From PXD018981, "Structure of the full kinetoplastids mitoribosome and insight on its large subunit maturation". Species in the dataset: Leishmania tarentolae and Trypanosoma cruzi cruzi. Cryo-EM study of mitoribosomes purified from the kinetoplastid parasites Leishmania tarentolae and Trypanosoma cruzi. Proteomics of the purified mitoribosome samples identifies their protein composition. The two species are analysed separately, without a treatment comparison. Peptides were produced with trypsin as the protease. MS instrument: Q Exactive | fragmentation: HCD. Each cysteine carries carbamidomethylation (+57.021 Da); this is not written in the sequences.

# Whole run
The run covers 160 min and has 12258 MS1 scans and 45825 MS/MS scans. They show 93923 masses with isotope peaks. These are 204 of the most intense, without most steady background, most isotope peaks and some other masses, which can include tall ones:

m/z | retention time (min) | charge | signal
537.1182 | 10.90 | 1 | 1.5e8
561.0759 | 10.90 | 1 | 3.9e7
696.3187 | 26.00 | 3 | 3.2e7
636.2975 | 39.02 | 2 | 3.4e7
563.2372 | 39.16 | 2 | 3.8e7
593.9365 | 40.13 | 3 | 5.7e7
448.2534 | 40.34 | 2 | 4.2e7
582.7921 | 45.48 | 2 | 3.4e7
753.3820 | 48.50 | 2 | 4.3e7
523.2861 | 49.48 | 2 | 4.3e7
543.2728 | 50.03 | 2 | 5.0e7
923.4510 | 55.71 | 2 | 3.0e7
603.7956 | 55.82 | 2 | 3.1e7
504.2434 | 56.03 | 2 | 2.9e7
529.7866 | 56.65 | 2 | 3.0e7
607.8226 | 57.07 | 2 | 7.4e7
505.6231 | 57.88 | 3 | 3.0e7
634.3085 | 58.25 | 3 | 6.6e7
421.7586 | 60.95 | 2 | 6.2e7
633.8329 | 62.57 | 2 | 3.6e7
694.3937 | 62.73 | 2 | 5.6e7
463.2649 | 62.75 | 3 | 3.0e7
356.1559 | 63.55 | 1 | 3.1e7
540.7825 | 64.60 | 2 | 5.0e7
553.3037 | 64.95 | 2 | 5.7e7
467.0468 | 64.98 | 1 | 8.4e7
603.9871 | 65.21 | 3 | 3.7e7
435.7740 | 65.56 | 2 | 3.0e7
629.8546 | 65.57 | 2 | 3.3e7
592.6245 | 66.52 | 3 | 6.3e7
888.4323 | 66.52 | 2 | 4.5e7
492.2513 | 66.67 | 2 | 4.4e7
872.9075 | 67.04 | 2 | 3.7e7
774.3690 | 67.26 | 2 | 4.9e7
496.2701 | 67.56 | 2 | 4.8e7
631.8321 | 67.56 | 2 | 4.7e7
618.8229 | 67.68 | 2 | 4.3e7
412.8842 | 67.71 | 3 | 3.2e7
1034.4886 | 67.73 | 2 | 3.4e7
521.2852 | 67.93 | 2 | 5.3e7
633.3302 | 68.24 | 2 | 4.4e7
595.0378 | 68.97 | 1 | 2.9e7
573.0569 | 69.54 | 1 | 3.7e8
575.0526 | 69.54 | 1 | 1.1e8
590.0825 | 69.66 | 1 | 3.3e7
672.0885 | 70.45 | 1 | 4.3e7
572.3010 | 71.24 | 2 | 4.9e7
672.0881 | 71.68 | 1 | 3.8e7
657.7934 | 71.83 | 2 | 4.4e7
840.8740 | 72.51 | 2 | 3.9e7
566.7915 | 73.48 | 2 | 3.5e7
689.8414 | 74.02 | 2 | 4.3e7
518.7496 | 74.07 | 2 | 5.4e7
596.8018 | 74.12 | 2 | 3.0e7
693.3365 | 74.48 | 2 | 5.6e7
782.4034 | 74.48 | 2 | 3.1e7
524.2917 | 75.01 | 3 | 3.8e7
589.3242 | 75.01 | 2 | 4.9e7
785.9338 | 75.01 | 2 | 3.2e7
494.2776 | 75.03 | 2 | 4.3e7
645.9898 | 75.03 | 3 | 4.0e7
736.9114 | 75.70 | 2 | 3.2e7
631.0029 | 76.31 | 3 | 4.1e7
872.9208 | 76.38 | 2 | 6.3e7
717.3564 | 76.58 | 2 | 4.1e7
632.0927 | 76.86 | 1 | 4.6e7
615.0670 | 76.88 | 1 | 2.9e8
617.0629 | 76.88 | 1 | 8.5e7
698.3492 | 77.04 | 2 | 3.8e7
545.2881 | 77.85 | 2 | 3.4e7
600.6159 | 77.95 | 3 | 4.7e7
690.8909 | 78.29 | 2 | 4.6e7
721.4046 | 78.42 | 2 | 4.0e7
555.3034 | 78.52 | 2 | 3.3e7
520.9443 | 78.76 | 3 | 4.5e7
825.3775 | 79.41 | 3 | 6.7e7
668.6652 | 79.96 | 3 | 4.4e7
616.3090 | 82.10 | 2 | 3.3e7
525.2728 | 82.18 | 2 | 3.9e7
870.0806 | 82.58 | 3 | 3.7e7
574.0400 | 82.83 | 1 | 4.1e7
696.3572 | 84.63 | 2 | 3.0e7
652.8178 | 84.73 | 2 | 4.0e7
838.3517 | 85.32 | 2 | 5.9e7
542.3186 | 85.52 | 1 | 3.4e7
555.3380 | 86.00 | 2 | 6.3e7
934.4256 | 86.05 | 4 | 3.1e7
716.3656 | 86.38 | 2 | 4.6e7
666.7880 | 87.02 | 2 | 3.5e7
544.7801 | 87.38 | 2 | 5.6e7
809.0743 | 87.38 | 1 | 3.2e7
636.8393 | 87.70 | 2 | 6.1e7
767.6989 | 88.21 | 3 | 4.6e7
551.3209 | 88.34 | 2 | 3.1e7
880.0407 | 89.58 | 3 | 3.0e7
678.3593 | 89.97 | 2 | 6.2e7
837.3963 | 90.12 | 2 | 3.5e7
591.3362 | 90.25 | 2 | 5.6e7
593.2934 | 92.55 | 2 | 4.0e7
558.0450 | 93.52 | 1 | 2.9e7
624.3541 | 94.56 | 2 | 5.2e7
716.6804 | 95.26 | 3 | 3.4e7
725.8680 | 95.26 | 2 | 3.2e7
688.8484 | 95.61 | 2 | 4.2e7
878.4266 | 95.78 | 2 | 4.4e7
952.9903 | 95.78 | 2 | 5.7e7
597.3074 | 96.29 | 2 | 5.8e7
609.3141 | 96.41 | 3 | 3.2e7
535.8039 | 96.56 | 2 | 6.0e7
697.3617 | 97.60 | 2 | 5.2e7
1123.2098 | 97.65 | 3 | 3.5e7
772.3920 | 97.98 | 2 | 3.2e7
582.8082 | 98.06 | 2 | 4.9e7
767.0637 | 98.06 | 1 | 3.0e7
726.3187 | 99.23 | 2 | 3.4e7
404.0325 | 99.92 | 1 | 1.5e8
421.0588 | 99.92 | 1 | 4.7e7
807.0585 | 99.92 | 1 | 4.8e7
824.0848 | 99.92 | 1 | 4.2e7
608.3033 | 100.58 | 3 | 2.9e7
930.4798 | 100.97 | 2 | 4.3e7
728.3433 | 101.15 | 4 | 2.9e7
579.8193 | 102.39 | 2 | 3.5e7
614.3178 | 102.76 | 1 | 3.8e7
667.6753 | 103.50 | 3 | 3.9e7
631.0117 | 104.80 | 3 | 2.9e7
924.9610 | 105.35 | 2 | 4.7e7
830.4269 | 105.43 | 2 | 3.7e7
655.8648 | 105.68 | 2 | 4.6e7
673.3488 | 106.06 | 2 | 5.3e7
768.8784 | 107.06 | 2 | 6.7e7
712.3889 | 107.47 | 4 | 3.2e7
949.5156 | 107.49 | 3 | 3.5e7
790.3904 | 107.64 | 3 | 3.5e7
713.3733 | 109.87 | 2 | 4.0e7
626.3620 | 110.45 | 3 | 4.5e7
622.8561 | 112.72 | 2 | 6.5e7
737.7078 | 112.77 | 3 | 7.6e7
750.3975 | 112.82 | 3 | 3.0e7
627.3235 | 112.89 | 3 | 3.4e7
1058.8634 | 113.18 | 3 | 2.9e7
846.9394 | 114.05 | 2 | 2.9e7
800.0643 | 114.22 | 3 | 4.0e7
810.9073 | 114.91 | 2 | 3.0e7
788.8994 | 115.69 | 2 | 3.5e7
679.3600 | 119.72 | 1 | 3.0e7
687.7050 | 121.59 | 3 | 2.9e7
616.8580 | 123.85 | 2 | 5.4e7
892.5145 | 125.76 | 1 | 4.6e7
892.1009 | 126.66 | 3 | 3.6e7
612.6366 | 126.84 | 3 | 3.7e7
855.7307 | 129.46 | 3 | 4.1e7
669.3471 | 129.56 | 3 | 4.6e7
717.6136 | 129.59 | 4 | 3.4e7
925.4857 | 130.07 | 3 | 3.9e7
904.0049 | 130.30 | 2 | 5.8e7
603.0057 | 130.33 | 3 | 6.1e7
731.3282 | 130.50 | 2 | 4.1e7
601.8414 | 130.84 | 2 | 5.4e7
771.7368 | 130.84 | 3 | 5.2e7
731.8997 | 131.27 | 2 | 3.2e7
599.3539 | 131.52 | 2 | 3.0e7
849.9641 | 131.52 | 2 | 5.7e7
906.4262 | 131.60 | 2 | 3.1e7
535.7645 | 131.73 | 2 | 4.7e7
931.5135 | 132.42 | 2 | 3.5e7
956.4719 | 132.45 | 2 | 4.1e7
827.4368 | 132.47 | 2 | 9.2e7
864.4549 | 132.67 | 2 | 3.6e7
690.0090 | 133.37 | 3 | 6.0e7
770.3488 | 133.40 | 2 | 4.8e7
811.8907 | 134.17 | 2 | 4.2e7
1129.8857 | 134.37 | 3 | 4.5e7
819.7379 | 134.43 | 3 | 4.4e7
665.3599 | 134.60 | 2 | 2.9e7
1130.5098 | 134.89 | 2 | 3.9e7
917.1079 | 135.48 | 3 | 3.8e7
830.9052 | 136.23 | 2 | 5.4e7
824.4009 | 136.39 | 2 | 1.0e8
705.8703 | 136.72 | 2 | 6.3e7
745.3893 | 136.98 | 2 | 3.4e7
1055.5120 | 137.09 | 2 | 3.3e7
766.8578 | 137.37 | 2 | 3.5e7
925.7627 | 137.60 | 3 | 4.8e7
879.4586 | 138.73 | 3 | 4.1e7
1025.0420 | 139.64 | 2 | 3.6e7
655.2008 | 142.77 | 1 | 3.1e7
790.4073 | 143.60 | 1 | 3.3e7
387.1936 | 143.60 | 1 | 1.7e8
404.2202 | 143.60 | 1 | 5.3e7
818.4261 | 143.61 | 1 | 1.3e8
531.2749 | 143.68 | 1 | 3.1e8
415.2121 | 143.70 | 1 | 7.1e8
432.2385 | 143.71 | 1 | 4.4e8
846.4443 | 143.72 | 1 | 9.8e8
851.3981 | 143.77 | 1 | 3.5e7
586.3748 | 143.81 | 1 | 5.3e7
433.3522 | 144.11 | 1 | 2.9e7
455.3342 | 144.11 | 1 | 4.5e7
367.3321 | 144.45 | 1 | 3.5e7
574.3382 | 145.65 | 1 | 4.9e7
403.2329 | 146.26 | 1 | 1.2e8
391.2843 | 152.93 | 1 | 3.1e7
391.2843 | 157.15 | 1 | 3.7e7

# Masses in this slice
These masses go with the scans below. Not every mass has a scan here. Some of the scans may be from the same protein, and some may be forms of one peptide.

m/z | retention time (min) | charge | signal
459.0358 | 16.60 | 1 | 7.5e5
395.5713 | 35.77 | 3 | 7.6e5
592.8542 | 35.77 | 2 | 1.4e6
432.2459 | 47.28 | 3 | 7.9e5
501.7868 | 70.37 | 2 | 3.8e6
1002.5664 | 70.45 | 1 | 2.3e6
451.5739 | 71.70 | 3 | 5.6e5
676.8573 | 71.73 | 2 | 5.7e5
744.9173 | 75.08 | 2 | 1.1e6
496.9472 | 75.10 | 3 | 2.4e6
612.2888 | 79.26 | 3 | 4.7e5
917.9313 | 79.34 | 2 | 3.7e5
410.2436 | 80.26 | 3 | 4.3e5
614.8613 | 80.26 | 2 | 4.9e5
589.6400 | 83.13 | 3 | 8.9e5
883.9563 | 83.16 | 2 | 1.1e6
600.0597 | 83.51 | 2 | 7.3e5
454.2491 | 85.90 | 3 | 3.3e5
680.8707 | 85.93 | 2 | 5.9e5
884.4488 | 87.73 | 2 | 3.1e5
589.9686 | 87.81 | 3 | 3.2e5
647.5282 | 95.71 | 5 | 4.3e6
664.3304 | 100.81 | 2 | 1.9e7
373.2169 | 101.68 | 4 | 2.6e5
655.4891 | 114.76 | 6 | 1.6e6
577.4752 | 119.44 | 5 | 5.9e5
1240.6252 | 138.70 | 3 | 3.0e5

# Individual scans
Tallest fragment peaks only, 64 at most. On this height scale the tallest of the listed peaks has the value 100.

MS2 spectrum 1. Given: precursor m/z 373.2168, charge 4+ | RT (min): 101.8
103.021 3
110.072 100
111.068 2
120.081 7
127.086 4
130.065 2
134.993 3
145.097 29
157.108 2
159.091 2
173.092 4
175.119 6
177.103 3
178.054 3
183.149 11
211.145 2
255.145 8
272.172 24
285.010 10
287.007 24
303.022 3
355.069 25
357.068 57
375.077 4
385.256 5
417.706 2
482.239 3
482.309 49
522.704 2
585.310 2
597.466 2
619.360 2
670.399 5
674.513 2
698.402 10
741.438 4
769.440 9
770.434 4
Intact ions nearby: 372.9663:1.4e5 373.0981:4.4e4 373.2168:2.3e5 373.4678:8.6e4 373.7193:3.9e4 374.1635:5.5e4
Peak identities: none
Interpretation: not identified

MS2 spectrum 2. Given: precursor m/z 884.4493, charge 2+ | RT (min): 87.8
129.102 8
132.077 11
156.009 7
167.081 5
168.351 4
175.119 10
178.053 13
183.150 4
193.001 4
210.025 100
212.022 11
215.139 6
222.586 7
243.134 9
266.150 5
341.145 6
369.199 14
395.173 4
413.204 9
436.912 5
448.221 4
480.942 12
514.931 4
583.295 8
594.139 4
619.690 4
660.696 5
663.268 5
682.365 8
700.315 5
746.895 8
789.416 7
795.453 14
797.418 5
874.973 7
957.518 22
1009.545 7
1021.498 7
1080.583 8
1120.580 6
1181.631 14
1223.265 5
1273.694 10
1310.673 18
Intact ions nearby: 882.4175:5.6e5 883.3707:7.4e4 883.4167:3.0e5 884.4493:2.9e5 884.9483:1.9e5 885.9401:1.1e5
Peak identities: {"y1 +R": 175.119, "y3 +GH": 369.199, "y5 +VN[Deamidated]": 583.295, "y6 +V": 682.365, "y7 +L": 795.453, "y9 +DV": 1009.545, "y10 +A": 1080.583, "y11 +T": 1181.631, "y12 +E": 1310.673, "y15++ +PSV": 797.418, "b4-H2O": 341.145, "internal-PSVE": 413.204}
Interpretation: SSPSVETADVLVVN[Deamidated]GHR
Assignment confidence: secure
Competing matches: nothing close
From: Glyceraldehyde-3-phosphate dehydrogenase (LtaPh_3029681, A0A640KTP3)

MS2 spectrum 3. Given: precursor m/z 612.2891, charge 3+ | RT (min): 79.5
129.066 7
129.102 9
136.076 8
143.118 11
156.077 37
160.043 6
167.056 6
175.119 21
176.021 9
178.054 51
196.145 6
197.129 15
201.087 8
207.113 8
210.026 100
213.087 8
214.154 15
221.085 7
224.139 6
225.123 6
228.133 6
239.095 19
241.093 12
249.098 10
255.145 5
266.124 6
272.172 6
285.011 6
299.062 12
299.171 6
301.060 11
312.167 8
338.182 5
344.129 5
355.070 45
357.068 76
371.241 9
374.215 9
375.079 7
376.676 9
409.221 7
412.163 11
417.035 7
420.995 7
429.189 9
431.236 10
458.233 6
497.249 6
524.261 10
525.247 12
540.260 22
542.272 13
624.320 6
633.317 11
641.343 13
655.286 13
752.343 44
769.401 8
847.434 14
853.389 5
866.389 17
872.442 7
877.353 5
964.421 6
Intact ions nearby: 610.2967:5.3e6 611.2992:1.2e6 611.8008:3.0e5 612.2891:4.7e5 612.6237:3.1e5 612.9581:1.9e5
Peak identities: {"y1 +R": 175.119, "y2 +Y": 338.182, "y3 +A": 409.221, "y4 +M": 540.260, "y5 +D": 655.286, "y6 +P": 752.343, "y6++": 376.676, "y7 +N": 866.389, "b2 +QH": 266.124, "b3 +Y": 429.189, "b4 +I": 542.272, "b5 +V": 641.343, "b6 +Q": 769.401, "b2-NH3": 249.098, "b3-NH3": 412.163, "b4-H2O": 524.261, "b4-NH3": 525.247, "b5-NH3": 624.320, "b5-H2O++": 312.167, "internal-VQA": 299.171, "internal-PDM": 344.129, "imm(Y)": 136.076}
Interpretation: QHYIVQAENPDMAYR
Assignment confidence: secure
Competing matches: nothing close
From: ATP-dependent RNA helicase (LtaPh_3417801, A0A640KRT7)

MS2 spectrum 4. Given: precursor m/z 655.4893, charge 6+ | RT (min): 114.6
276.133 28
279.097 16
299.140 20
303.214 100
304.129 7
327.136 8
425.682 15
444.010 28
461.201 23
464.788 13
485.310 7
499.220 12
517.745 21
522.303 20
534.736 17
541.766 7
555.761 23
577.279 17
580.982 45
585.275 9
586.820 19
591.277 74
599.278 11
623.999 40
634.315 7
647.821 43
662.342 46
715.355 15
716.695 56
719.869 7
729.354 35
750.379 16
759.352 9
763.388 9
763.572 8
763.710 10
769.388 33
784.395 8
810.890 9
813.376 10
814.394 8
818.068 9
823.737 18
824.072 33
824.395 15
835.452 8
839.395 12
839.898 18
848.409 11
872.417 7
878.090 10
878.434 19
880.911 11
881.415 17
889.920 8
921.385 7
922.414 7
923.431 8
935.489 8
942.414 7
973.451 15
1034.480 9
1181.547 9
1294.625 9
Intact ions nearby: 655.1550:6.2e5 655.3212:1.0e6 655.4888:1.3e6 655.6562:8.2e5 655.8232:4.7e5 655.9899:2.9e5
Peak identities: none
Interpretation: unknown

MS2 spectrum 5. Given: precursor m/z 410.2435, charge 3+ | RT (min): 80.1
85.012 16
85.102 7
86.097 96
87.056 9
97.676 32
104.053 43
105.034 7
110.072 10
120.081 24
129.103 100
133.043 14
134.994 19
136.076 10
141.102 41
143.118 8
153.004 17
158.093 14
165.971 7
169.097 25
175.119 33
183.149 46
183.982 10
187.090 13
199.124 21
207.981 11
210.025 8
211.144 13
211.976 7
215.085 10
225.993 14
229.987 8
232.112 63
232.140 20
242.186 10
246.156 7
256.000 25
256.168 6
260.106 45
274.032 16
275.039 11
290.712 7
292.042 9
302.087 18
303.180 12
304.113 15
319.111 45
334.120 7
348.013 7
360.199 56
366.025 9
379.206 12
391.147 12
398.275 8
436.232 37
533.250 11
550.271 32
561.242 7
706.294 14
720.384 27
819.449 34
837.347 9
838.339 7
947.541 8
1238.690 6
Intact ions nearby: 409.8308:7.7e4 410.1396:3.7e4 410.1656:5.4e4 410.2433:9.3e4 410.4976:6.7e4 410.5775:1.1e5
Peak identities: {"y1 +R": 175.119, "y2 +G": 232.140, "y3 +F": 379.206, "y4 +G": 436.232, "y5 +N": 550.271, "y7 +GI": 720.384, "y8 +V": 819.449, "y9 +K": 947.541, "b2 +AP": 169.097, "y1-NH3": 158.093, "y5-NH3": 533.250, "a2": 141.102, "internal-IKVG": 398.275, "imm(L/I)": 86.097, "imm(N)": 87.056, "imm(F)": 120.081}
Interpretation: APIKVGINGFGR
Assignment confidence: secure
Competing matches: nothing close
From: Glyceraldehyde-3-phosphate dehydrogenase (LtaPh_3029681, A0A640KTP3)

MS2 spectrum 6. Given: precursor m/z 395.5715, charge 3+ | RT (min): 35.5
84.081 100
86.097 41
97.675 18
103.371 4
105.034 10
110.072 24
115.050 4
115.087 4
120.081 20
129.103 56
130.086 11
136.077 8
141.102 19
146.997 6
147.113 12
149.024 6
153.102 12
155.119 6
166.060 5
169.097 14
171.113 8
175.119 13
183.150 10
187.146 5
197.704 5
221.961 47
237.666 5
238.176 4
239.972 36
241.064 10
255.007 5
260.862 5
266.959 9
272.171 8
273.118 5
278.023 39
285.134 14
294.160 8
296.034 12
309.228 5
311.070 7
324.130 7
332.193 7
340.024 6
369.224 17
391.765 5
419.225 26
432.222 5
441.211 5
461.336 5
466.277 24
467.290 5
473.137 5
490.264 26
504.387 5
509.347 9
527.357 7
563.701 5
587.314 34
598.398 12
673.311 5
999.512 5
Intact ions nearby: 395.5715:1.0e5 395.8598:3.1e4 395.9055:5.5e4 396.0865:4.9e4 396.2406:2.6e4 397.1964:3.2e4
Peak identities: {"y1 +K": 147.113, "y4 +GGA": 332.193, "y5 +S": 419.225, "y6 +A": 490.264, "y7 +P": 587.314, "y7++": 294.160, "b5": 527.357, "b6 +A": 598.398, "y1-H2O": 129.103, "y1-NH3": 130.086, "b3-H2O": 309.228, "b3-H2O++": 155.119, "b5-H2O": 509.347, "internal-ASGG": 273.118, "internal-PASGGA": 441.211, "imm(K-NH3)": 84.081, "imm(L/I)": 86.097}
Interpretation: KVVISAPASGGAK
Assignment confidence: secure
Competing matches: nothing close
From: Glyceraldehyde-3-phosphate dehydrogenase (LtaPh_3029681, A0A640KTP3)

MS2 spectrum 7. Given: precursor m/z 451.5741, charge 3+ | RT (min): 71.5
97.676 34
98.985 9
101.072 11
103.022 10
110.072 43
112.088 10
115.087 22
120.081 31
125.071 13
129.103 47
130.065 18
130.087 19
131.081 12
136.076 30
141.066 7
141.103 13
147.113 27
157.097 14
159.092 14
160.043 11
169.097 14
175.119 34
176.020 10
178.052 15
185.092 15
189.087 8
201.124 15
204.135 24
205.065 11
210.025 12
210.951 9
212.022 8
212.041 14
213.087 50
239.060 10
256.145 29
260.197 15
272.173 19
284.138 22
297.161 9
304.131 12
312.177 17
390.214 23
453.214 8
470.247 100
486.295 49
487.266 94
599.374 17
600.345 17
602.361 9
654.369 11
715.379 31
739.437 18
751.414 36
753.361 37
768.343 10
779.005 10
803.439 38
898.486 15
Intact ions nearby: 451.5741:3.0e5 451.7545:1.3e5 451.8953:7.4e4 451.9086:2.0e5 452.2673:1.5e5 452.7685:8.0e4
Peak identities: {"y1 +K": 147.113, "y2 +G": 204.135, "y3 +W": 390.214, "y4 +P": 487.266, "y5 +L": 600.345, "y6 +D": 715.379, "b4": 470.247, "b7 +PAD": 753.361, "y1-H2O": 129.103, "y1-NH3": 130.087, "b4-NH3": 453.214, "imm(Q)": 101.072, "imm(R-NH3)": 112.088, "imm(W)": 159.092}
Interpretation: AQRNPADLPWGK
Assignment confidence: secure
Competing matches: nothing close
From: Glyceraldehyde-3-phosphate dehydrogenase (LtaPh_3029681, A0A640KTP3)

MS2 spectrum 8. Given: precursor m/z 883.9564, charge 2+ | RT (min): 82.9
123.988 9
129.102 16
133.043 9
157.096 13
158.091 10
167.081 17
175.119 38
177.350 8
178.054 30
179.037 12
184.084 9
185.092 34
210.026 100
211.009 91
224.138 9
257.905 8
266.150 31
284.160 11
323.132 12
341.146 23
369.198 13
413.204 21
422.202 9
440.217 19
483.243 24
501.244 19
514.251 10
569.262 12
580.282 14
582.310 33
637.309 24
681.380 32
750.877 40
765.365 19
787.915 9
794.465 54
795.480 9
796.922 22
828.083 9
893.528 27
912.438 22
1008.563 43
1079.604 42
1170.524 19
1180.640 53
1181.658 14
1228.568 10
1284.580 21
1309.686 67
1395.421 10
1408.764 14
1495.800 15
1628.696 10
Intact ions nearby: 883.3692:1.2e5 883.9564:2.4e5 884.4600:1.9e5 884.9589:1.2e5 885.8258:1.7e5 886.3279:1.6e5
Against scan 2, the neutral mass is about 0.99 Da lighter. Recurring here: scan 2's y1 and y3. Shifted by that mass: that scan's y5 to 582.310, y6 to 681.380, y7 to 794.465, y9 to 1008.563, y10 to 1079.604.
Peak identities: {"y1 +R": 175.119, "y3 +GH": 369.198, "y4 +N": 483.243, "y5 +V": 582.310, "y6 +V": 681.380, "y7 +L": 794.465, "y8 +V": 893.528, "y9 +D": 1008.563, "y10 +A": 1079.604, "y11 +T": 1180.640, "y12 +E": 1309.686, "y13 +V": 1408.764, "y14 +S": 1495.800, "y15++ +P": 796.922, "y1-NH3": 158.091, "y15-H2O++": 787.915, "b4-H2O": 341.146, "b5-H2O": 440.217, "b6-H2O": 569.262, "internal-SP-CO": 157.096, "internal-SP-H2O": 167.081, "internal-SP": 185.092, "internal-PSV-H2O": 266.150, "internal-PSV": 284.160, "internal-PSVE": 413.204, "internal-PSVET": 514.251}
Interpretation: SSPSVETADVLVVNGHR
Assignment confidence: secure
Competing matches: nothing close
From: Glyceraldehyde-3-phosphate dehydrogenase (LtaPh_3029681, A0A640KTP3)
Likely co-fragmented peptide: FSSCGGGGGSFGAGGGFGSR/2 at m/z 883.37, with y6 580.282, y7 637.309, y9 765.365, y10 912.438, y14 1170.524, y16 1284.580

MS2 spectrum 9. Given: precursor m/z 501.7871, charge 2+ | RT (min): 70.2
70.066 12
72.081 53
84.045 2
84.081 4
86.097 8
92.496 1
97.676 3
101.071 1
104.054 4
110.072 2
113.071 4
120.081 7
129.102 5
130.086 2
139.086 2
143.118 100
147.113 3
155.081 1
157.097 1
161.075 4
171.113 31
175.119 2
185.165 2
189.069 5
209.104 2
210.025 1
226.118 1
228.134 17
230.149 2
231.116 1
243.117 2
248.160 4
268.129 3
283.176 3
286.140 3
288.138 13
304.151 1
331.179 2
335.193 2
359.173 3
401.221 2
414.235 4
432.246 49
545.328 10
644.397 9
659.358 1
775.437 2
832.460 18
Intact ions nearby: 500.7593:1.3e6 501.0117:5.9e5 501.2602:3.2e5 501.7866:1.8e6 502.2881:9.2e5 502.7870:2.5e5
Peak identities: {"y1 +K": 147.113, "y2 +T": 248.160, "y3 +S": 335.193, "y4 +P": 432.246, "y5 +I": 545.328, "y6 +V": 644.397, "y7 +M": 775.437, "y8 +G": 832.460, "b2 +AV": 171.113, "b3 +G": 228.134, "b4 +M": 359.173, "y1-H2O": 129.102, "y1-NH3": 130.086, "y2-H2O": 230.149, "y4-H2O": 414.235, "a2": 143.118, "a4": 331.179, "internal-VG": 157.097, "internal-GM-CO": 161.075, "internal-GM": 189.069, "internal-MV": 231.116, "internal-PST-H2O": 268.129, "internal-PST": 286.140, "internal-VGM": 288.138, "internal-GMVI": 401.221, "imm(P)": 70.066, "imm(V)": 72.081, "imm(K-NH3)": 84.081, "imm(L/I)": 86.097, "imm(M)": 104.054}
Interpretation: AVGMVIPSTK
Assignment confidence: secure
Competing matches: nothing close
From: Glyceraldehyde-3-phosphate dehydrogenase (LtaPh_3029681, A0A640KTP3)

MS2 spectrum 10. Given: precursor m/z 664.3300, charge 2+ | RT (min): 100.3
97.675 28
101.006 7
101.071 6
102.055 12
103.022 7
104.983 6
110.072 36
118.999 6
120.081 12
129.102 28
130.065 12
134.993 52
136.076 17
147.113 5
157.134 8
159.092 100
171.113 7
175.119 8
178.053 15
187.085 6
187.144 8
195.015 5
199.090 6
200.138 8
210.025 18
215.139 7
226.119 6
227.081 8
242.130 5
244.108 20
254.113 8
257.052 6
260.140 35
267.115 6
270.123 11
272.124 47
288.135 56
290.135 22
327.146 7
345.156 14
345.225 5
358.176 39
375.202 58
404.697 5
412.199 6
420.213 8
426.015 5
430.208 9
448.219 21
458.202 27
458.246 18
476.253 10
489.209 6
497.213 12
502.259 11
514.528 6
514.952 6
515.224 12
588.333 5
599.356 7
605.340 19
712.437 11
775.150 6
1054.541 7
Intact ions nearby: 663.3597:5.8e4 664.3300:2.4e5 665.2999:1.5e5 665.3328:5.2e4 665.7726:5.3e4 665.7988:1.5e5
Peak identities: none
Interpretation: no reliable match

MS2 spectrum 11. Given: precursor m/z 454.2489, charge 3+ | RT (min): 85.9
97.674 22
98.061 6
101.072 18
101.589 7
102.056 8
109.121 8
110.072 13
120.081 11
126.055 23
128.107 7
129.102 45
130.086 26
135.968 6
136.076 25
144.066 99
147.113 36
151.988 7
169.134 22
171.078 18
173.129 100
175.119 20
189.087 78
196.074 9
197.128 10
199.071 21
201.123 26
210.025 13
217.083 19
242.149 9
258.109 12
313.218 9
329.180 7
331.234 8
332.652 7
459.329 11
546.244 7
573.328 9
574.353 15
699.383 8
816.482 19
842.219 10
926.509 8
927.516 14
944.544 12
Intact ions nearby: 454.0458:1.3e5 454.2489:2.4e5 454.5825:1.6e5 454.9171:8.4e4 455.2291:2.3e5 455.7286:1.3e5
Peak identities: {"y1 +K": 147.113, "y3 +AI": 331.234, "y4 +K": 459.329, "y5 +D": 574.353, "y7 +EI": 816.482, "y8 +Q": 944.544, "b2 +DT": 217.083, "y1-H2O": 129.102, "y1-NH3": 130.086, "y8-NH3": 927.516, "b2-H2O": 199.071, "a2": 189.087, "internal-SIQ": 329.180, "imm(Q)": 101.072, "imm(E)": 102.056}
Interpretation: DTSIQEIDKAIK
Assignment confidence: secure
Competing matches: nothing close
From: Glyceraldehyde-3-phosphate dehydrogenase (LtaPh_3029681, A0A640KTP3)

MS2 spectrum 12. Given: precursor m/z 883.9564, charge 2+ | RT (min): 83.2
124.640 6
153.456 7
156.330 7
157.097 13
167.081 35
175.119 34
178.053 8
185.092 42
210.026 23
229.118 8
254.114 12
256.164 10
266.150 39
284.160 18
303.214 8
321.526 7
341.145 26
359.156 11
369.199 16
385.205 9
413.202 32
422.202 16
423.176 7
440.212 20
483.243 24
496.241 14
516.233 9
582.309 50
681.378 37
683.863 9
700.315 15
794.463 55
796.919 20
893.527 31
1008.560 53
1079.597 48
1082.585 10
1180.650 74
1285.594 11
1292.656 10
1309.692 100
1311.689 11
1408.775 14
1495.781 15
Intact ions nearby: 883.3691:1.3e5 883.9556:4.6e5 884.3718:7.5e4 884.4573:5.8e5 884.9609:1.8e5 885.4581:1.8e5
The same precursor as scan 8 and at about the same time. Recurring here: scan 8's y7, y8, y9, y10, y11, y12, y14 and y15++.
Peak identities: {"y1 +R": 175.119, "y3 +GH": 369.199, "y4 +N": 483.243, "y5 +V": 582.309, "y6 +V": 681.378, "y7 +L": 794.463, "y8 +V": 893.527, "y9 +D": 1008.560, "y10 +A": 1079.597, "y11 +T": 1180.650, "y12 +E": 1309.692, "y14 +SV": 1495.781, "y15++ +P": 796.919, "b4": 359.156, "y12-NH3": 1292.656, "b3-H2O": 254.114, "b4-H2O": 341.145, "b5-H2O": 440.212, "internal-SP-CO": 157.097, "internal-SP-H2O": 167.081, "internal-SP": 185.092, "internal-VE": 229.118, "internal-PSV-H2O": 266.150, "internal-PSV": 284.160, "internal-PSVE": 413.202}
Interpretation: SSPSVETADVLVVNGHR
Assignment confidence: secure
Competing matches: nothing close
From: Glyceraldehyde-3-phosphate dehydrogenase (LtaPh_3029681, A0A640KTP3)

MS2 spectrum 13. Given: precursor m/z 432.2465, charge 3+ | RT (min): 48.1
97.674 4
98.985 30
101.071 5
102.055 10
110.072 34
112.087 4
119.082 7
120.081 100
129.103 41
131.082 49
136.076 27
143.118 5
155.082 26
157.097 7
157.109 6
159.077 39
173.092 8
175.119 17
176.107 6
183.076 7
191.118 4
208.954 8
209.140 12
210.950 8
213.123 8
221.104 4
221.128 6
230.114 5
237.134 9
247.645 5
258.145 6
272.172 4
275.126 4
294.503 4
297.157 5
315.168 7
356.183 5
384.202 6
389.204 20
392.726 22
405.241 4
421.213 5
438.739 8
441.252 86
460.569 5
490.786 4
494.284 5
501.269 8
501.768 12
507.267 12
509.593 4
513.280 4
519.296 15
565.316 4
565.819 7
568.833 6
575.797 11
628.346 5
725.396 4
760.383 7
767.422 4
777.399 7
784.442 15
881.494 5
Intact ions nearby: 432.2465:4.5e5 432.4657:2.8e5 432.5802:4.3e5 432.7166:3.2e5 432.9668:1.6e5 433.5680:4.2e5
Peak identities: none
Interpretation: not identified

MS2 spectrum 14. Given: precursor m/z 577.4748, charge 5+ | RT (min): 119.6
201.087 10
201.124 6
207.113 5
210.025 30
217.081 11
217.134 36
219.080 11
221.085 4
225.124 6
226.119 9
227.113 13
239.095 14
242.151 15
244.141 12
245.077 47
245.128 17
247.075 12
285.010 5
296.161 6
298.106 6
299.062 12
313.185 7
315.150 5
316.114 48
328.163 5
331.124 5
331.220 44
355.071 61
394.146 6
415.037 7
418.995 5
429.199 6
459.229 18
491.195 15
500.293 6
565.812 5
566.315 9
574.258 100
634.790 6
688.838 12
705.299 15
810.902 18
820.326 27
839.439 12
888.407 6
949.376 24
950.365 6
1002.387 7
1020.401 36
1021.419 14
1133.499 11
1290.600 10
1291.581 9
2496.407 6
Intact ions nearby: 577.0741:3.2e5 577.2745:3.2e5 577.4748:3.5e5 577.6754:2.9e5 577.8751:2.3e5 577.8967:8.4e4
Peak identities: none
Interpretation: no reliable match

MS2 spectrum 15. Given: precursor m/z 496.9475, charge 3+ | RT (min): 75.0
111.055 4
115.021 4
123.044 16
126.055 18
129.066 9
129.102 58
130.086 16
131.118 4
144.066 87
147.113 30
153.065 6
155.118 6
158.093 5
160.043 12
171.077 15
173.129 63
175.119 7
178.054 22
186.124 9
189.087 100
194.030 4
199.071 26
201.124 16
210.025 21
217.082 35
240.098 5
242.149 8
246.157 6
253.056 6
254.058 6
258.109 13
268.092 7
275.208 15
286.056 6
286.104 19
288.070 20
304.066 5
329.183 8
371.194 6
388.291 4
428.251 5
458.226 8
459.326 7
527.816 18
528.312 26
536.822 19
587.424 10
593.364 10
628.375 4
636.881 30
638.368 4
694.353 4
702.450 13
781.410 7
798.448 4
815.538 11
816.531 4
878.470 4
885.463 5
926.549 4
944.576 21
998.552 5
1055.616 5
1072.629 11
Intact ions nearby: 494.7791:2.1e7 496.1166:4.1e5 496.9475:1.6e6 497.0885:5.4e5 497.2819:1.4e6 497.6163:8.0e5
Relative to scan 11, the neutral mass is about 128.10 Da heavier. Shared peaks include scan 11's b2 and y1. Moved by the same mass: scan 11's y3 to 459.326 (y4 here), y4 to 587.424 (y5 here), y5 to 702.450 (y6 here), y7 to 944.576 (y8 here), y8 to 1072.629 (y9 here).
Peak identities: {"y1 +K": 147.113, "y2 +K": 275.208, "y3 +I": 388.291, "y4 +A": 459.326, "y5 +K": 587.424, "y6 +D": 702.450, "y7 +I": 815.538, "y8 +E": 944.576, "y9 +Q": 1072.629, "y9++": 536.822, "y10++ +I": 593.364, "y11++ +S": 636.881, "b2 +DT": 217.082, "y1-H2O": 129.102, "y1-NH3": 130.086, "y9-NH3": 1055.616, "y9-H2O++": 527.816, "y9-NH3++": 528.312, "b2-H2O": 199.071, "b3-H2O": 286.104, "a2": 189.087, "internal-SI-CO": 173.129, "internal-SI": 201.124, "internal-QE-H2O": 240.098, "internal-IQ": 242.149, "internal-QE": 258.109, "internal-SIQ": 329.183, "internal-IQE": 371.194, "internal-IDKA": 428.251, "internal-SIQE": 458.226}
Interpretation: DTSIQEIDKAIKK
Assignment confidence: secure
Competing matches: nothing close
From: Glyceraldehyde-3-phosphate dehydrogenase (LtaPh_3029681, A0A640KTP3)

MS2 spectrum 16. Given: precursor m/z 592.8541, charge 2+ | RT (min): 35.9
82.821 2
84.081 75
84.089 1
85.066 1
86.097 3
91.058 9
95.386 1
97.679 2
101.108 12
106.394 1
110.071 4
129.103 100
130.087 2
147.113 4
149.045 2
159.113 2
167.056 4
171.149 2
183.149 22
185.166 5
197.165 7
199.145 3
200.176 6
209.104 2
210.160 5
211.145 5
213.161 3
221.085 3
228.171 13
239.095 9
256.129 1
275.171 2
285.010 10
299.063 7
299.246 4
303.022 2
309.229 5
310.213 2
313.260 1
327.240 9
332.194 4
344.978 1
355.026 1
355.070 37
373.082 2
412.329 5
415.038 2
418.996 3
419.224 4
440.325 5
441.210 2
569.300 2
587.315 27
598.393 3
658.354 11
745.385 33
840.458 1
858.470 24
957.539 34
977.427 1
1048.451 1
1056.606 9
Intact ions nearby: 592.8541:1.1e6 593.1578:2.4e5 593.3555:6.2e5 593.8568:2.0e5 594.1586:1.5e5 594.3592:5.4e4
Same neutral mass as scan 6, in a different charge state and at about the same time. The peaks in common include scan 6's b6, y1, y4, y5 and y7.
Peak identities: {"y1 +K": 147.113, "y3 +GA": 275.171, "y4 +G": 332.194, "y5 +S": 419.224, "y7 +PA": 587.315, "y8 +A": 658.354, "y9 +S": 745.385, "y10 +I": 858.470, "y11 +V": 957.539, "y12 +V": 1056.606, "b2 +KV": 228.171, "b3 +V": 327.240, "b4 +I": 440.325, "b6 +SA": 598.393, "y1-H2O": 129.103, "y1-NH3": 130.087, "y7-H2O": 569.300, "y10-H2O": 840.458, "b2-H2O": 210.160, "b2-NH3": 211.145, "b3-H2O": 309.229, "b3-NH3": 310.213, "a1": 101.108, "a2": 200.176, "a3": 299.246, "a4": 412.329, "internal-VV-CO": 171.149, "internal-VI-CO": 185.166, "internal-VV": 199.145, "internal-VI": 213.161, "internal-SAP": 256.129, "internal-PASGGA": 441.210, "imm(K-NH3)": 84.081, "imm(L/I)": 86.097}
Interpretation: KVVISAPASGGAK
Assignment confidence: secure
Competing matches: nothing close
From: Glyceraldehyde-3-phosphate dehydrogenase (LtaPh_3029681, A0A640KTP3)

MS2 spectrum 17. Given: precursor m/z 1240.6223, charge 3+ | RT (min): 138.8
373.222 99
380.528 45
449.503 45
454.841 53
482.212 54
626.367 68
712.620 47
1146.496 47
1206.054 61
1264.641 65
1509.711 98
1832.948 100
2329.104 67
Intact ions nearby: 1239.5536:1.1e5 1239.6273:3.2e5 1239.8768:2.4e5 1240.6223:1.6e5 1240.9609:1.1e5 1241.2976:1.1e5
Peak identities: {"y3 +PTR": 373.222, "y6 +GPV": 626.367, "y11": 1264.641}
Interpretation: KPAESTDVAGTSWSALGLDPLISSAAEQFYGPVPTR via the M+1 peak
Assignment confidence: uncertain
Competing matches: nothing close
From: ATP-dependent RNA helicase (LtaPh_3417801, A0A640KRT7), if the peptide is right

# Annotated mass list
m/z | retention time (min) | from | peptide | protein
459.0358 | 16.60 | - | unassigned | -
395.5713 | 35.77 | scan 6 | KVVISAPASGGAK | Glyceraldehyde-3-phosphate dehydrogenase (A0A640KTP3)
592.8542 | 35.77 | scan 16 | KVVISAPASGGAK | Glyceraldehyde-3-phosphate dehydrogenase (A0A640KTP3)
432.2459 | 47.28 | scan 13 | unassigned | -
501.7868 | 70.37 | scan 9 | AVGMVIPSTK | Glyceraldehyde-3-phosphate dehydrogenase (A0A640KTP3)
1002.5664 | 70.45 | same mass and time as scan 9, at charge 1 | AVGMVIPSTK | Glyceraldehyde-3-phosphate dehydrogenase (A0A640KTP3)
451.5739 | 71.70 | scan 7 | AQRNPADLPWGK | Glyceraldehyde-3-phosphate dehydrogenase (A0A640KTP3)
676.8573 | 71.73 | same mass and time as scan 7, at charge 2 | AQRNPADLPWGK | Glyceraldehyde-3-phosphate dehydrogenase (A0A640KTP3)
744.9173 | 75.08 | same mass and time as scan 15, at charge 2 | DTSIQEIDKAIKK | Glyceraldehyde-3-phosphate dehydrogenase (A0A640KTP3)
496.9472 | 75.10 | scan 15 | DTSIQEIDKAIKK | Glyceraldehyde-3-phosphate dehydrogenase (A0A640KTP3)
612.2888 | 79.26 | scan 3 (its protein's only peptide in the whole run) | QHYIVQAENPDMAYR | ATP-dependent RNA helicase (A0A640KRT7) (rests on one peptide)
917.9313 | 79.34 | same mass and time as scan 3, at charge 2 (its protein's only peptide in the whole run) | QHYIVQAENPDMAYR | ATP-dependent RNA helicase (A0A640KRT7) (rests on one peptide)
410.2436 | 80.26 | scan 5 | APIKVGINGFGR | Glyceraldehyde-3-phosphate dehydrogenase (A0A640KTP3)
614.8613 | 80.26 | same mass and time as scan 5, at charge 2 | APIKVGINGFGR | Glyceraldehyde-3-phosphate dehydrogenase (A0A640KTP3)
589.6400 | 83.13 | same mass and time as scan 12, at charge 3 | SSPSVETADVLVVNGHR | Glyceraldehyde-3-phosphate dehydrogenase (A0A640KTP3)
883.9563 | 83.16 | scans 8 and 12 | SSPSVETADVLVVNGHR | Glyceraldehyde-3-phosphate dehydrogenase (A0A640KTP3)
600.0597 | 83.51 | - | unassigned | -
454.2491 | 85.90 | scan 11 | DTSIQEIDKAIK | Glyceraldehyde-3-phosphate dehydrogenase (A0A640KTP3)
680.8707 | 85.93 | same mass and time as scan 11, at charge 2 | DTSIQEIDKAIK | Glyceraldehyde-3-phosphate dehydrogenase (A0A640KTP3)
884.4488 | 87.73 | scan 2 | SSPSVETADVLVVN[Deamidated]GHR | Glyceraldehyde-3-phosphate dehydrogenase (A0A640KTP3)
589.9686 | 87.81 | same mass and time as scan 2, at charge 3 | SSPSVETADVLVVN[Deamidated]GHR | Glyceraldehyde-3-phosphate dehydrogenase (A0A640KTP3)
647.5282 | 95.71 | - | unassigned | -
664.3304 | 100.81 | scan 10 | unassigned | -
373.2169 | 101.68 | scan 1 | unassigned | -
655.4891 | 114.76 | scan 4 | unassigned | -
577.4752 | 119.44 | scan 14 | unassigned | -
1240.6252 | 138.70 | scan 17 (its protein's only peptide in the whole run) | KPAESTDVAGTSWSALGLDPLISSAAEQFYGPVPTR via the M+1 peak (uncertain) | ATP-dependent RNA helicase (A0A640KRT7), if the peptide is right (rests on one peptide)

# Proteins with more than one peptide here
- Scans 2, 5, 6, 7, 8, 9, 11, 12, 15 and 16: 7 peptides of Glyceraldehyde-3-phosphate dehydrogenase (LtaPh_3029681, A0A640KTP3). These scans cover residues 2-13, 69-85, 91-102, 131-143, 232-241 and 268-280 of its 361 residues.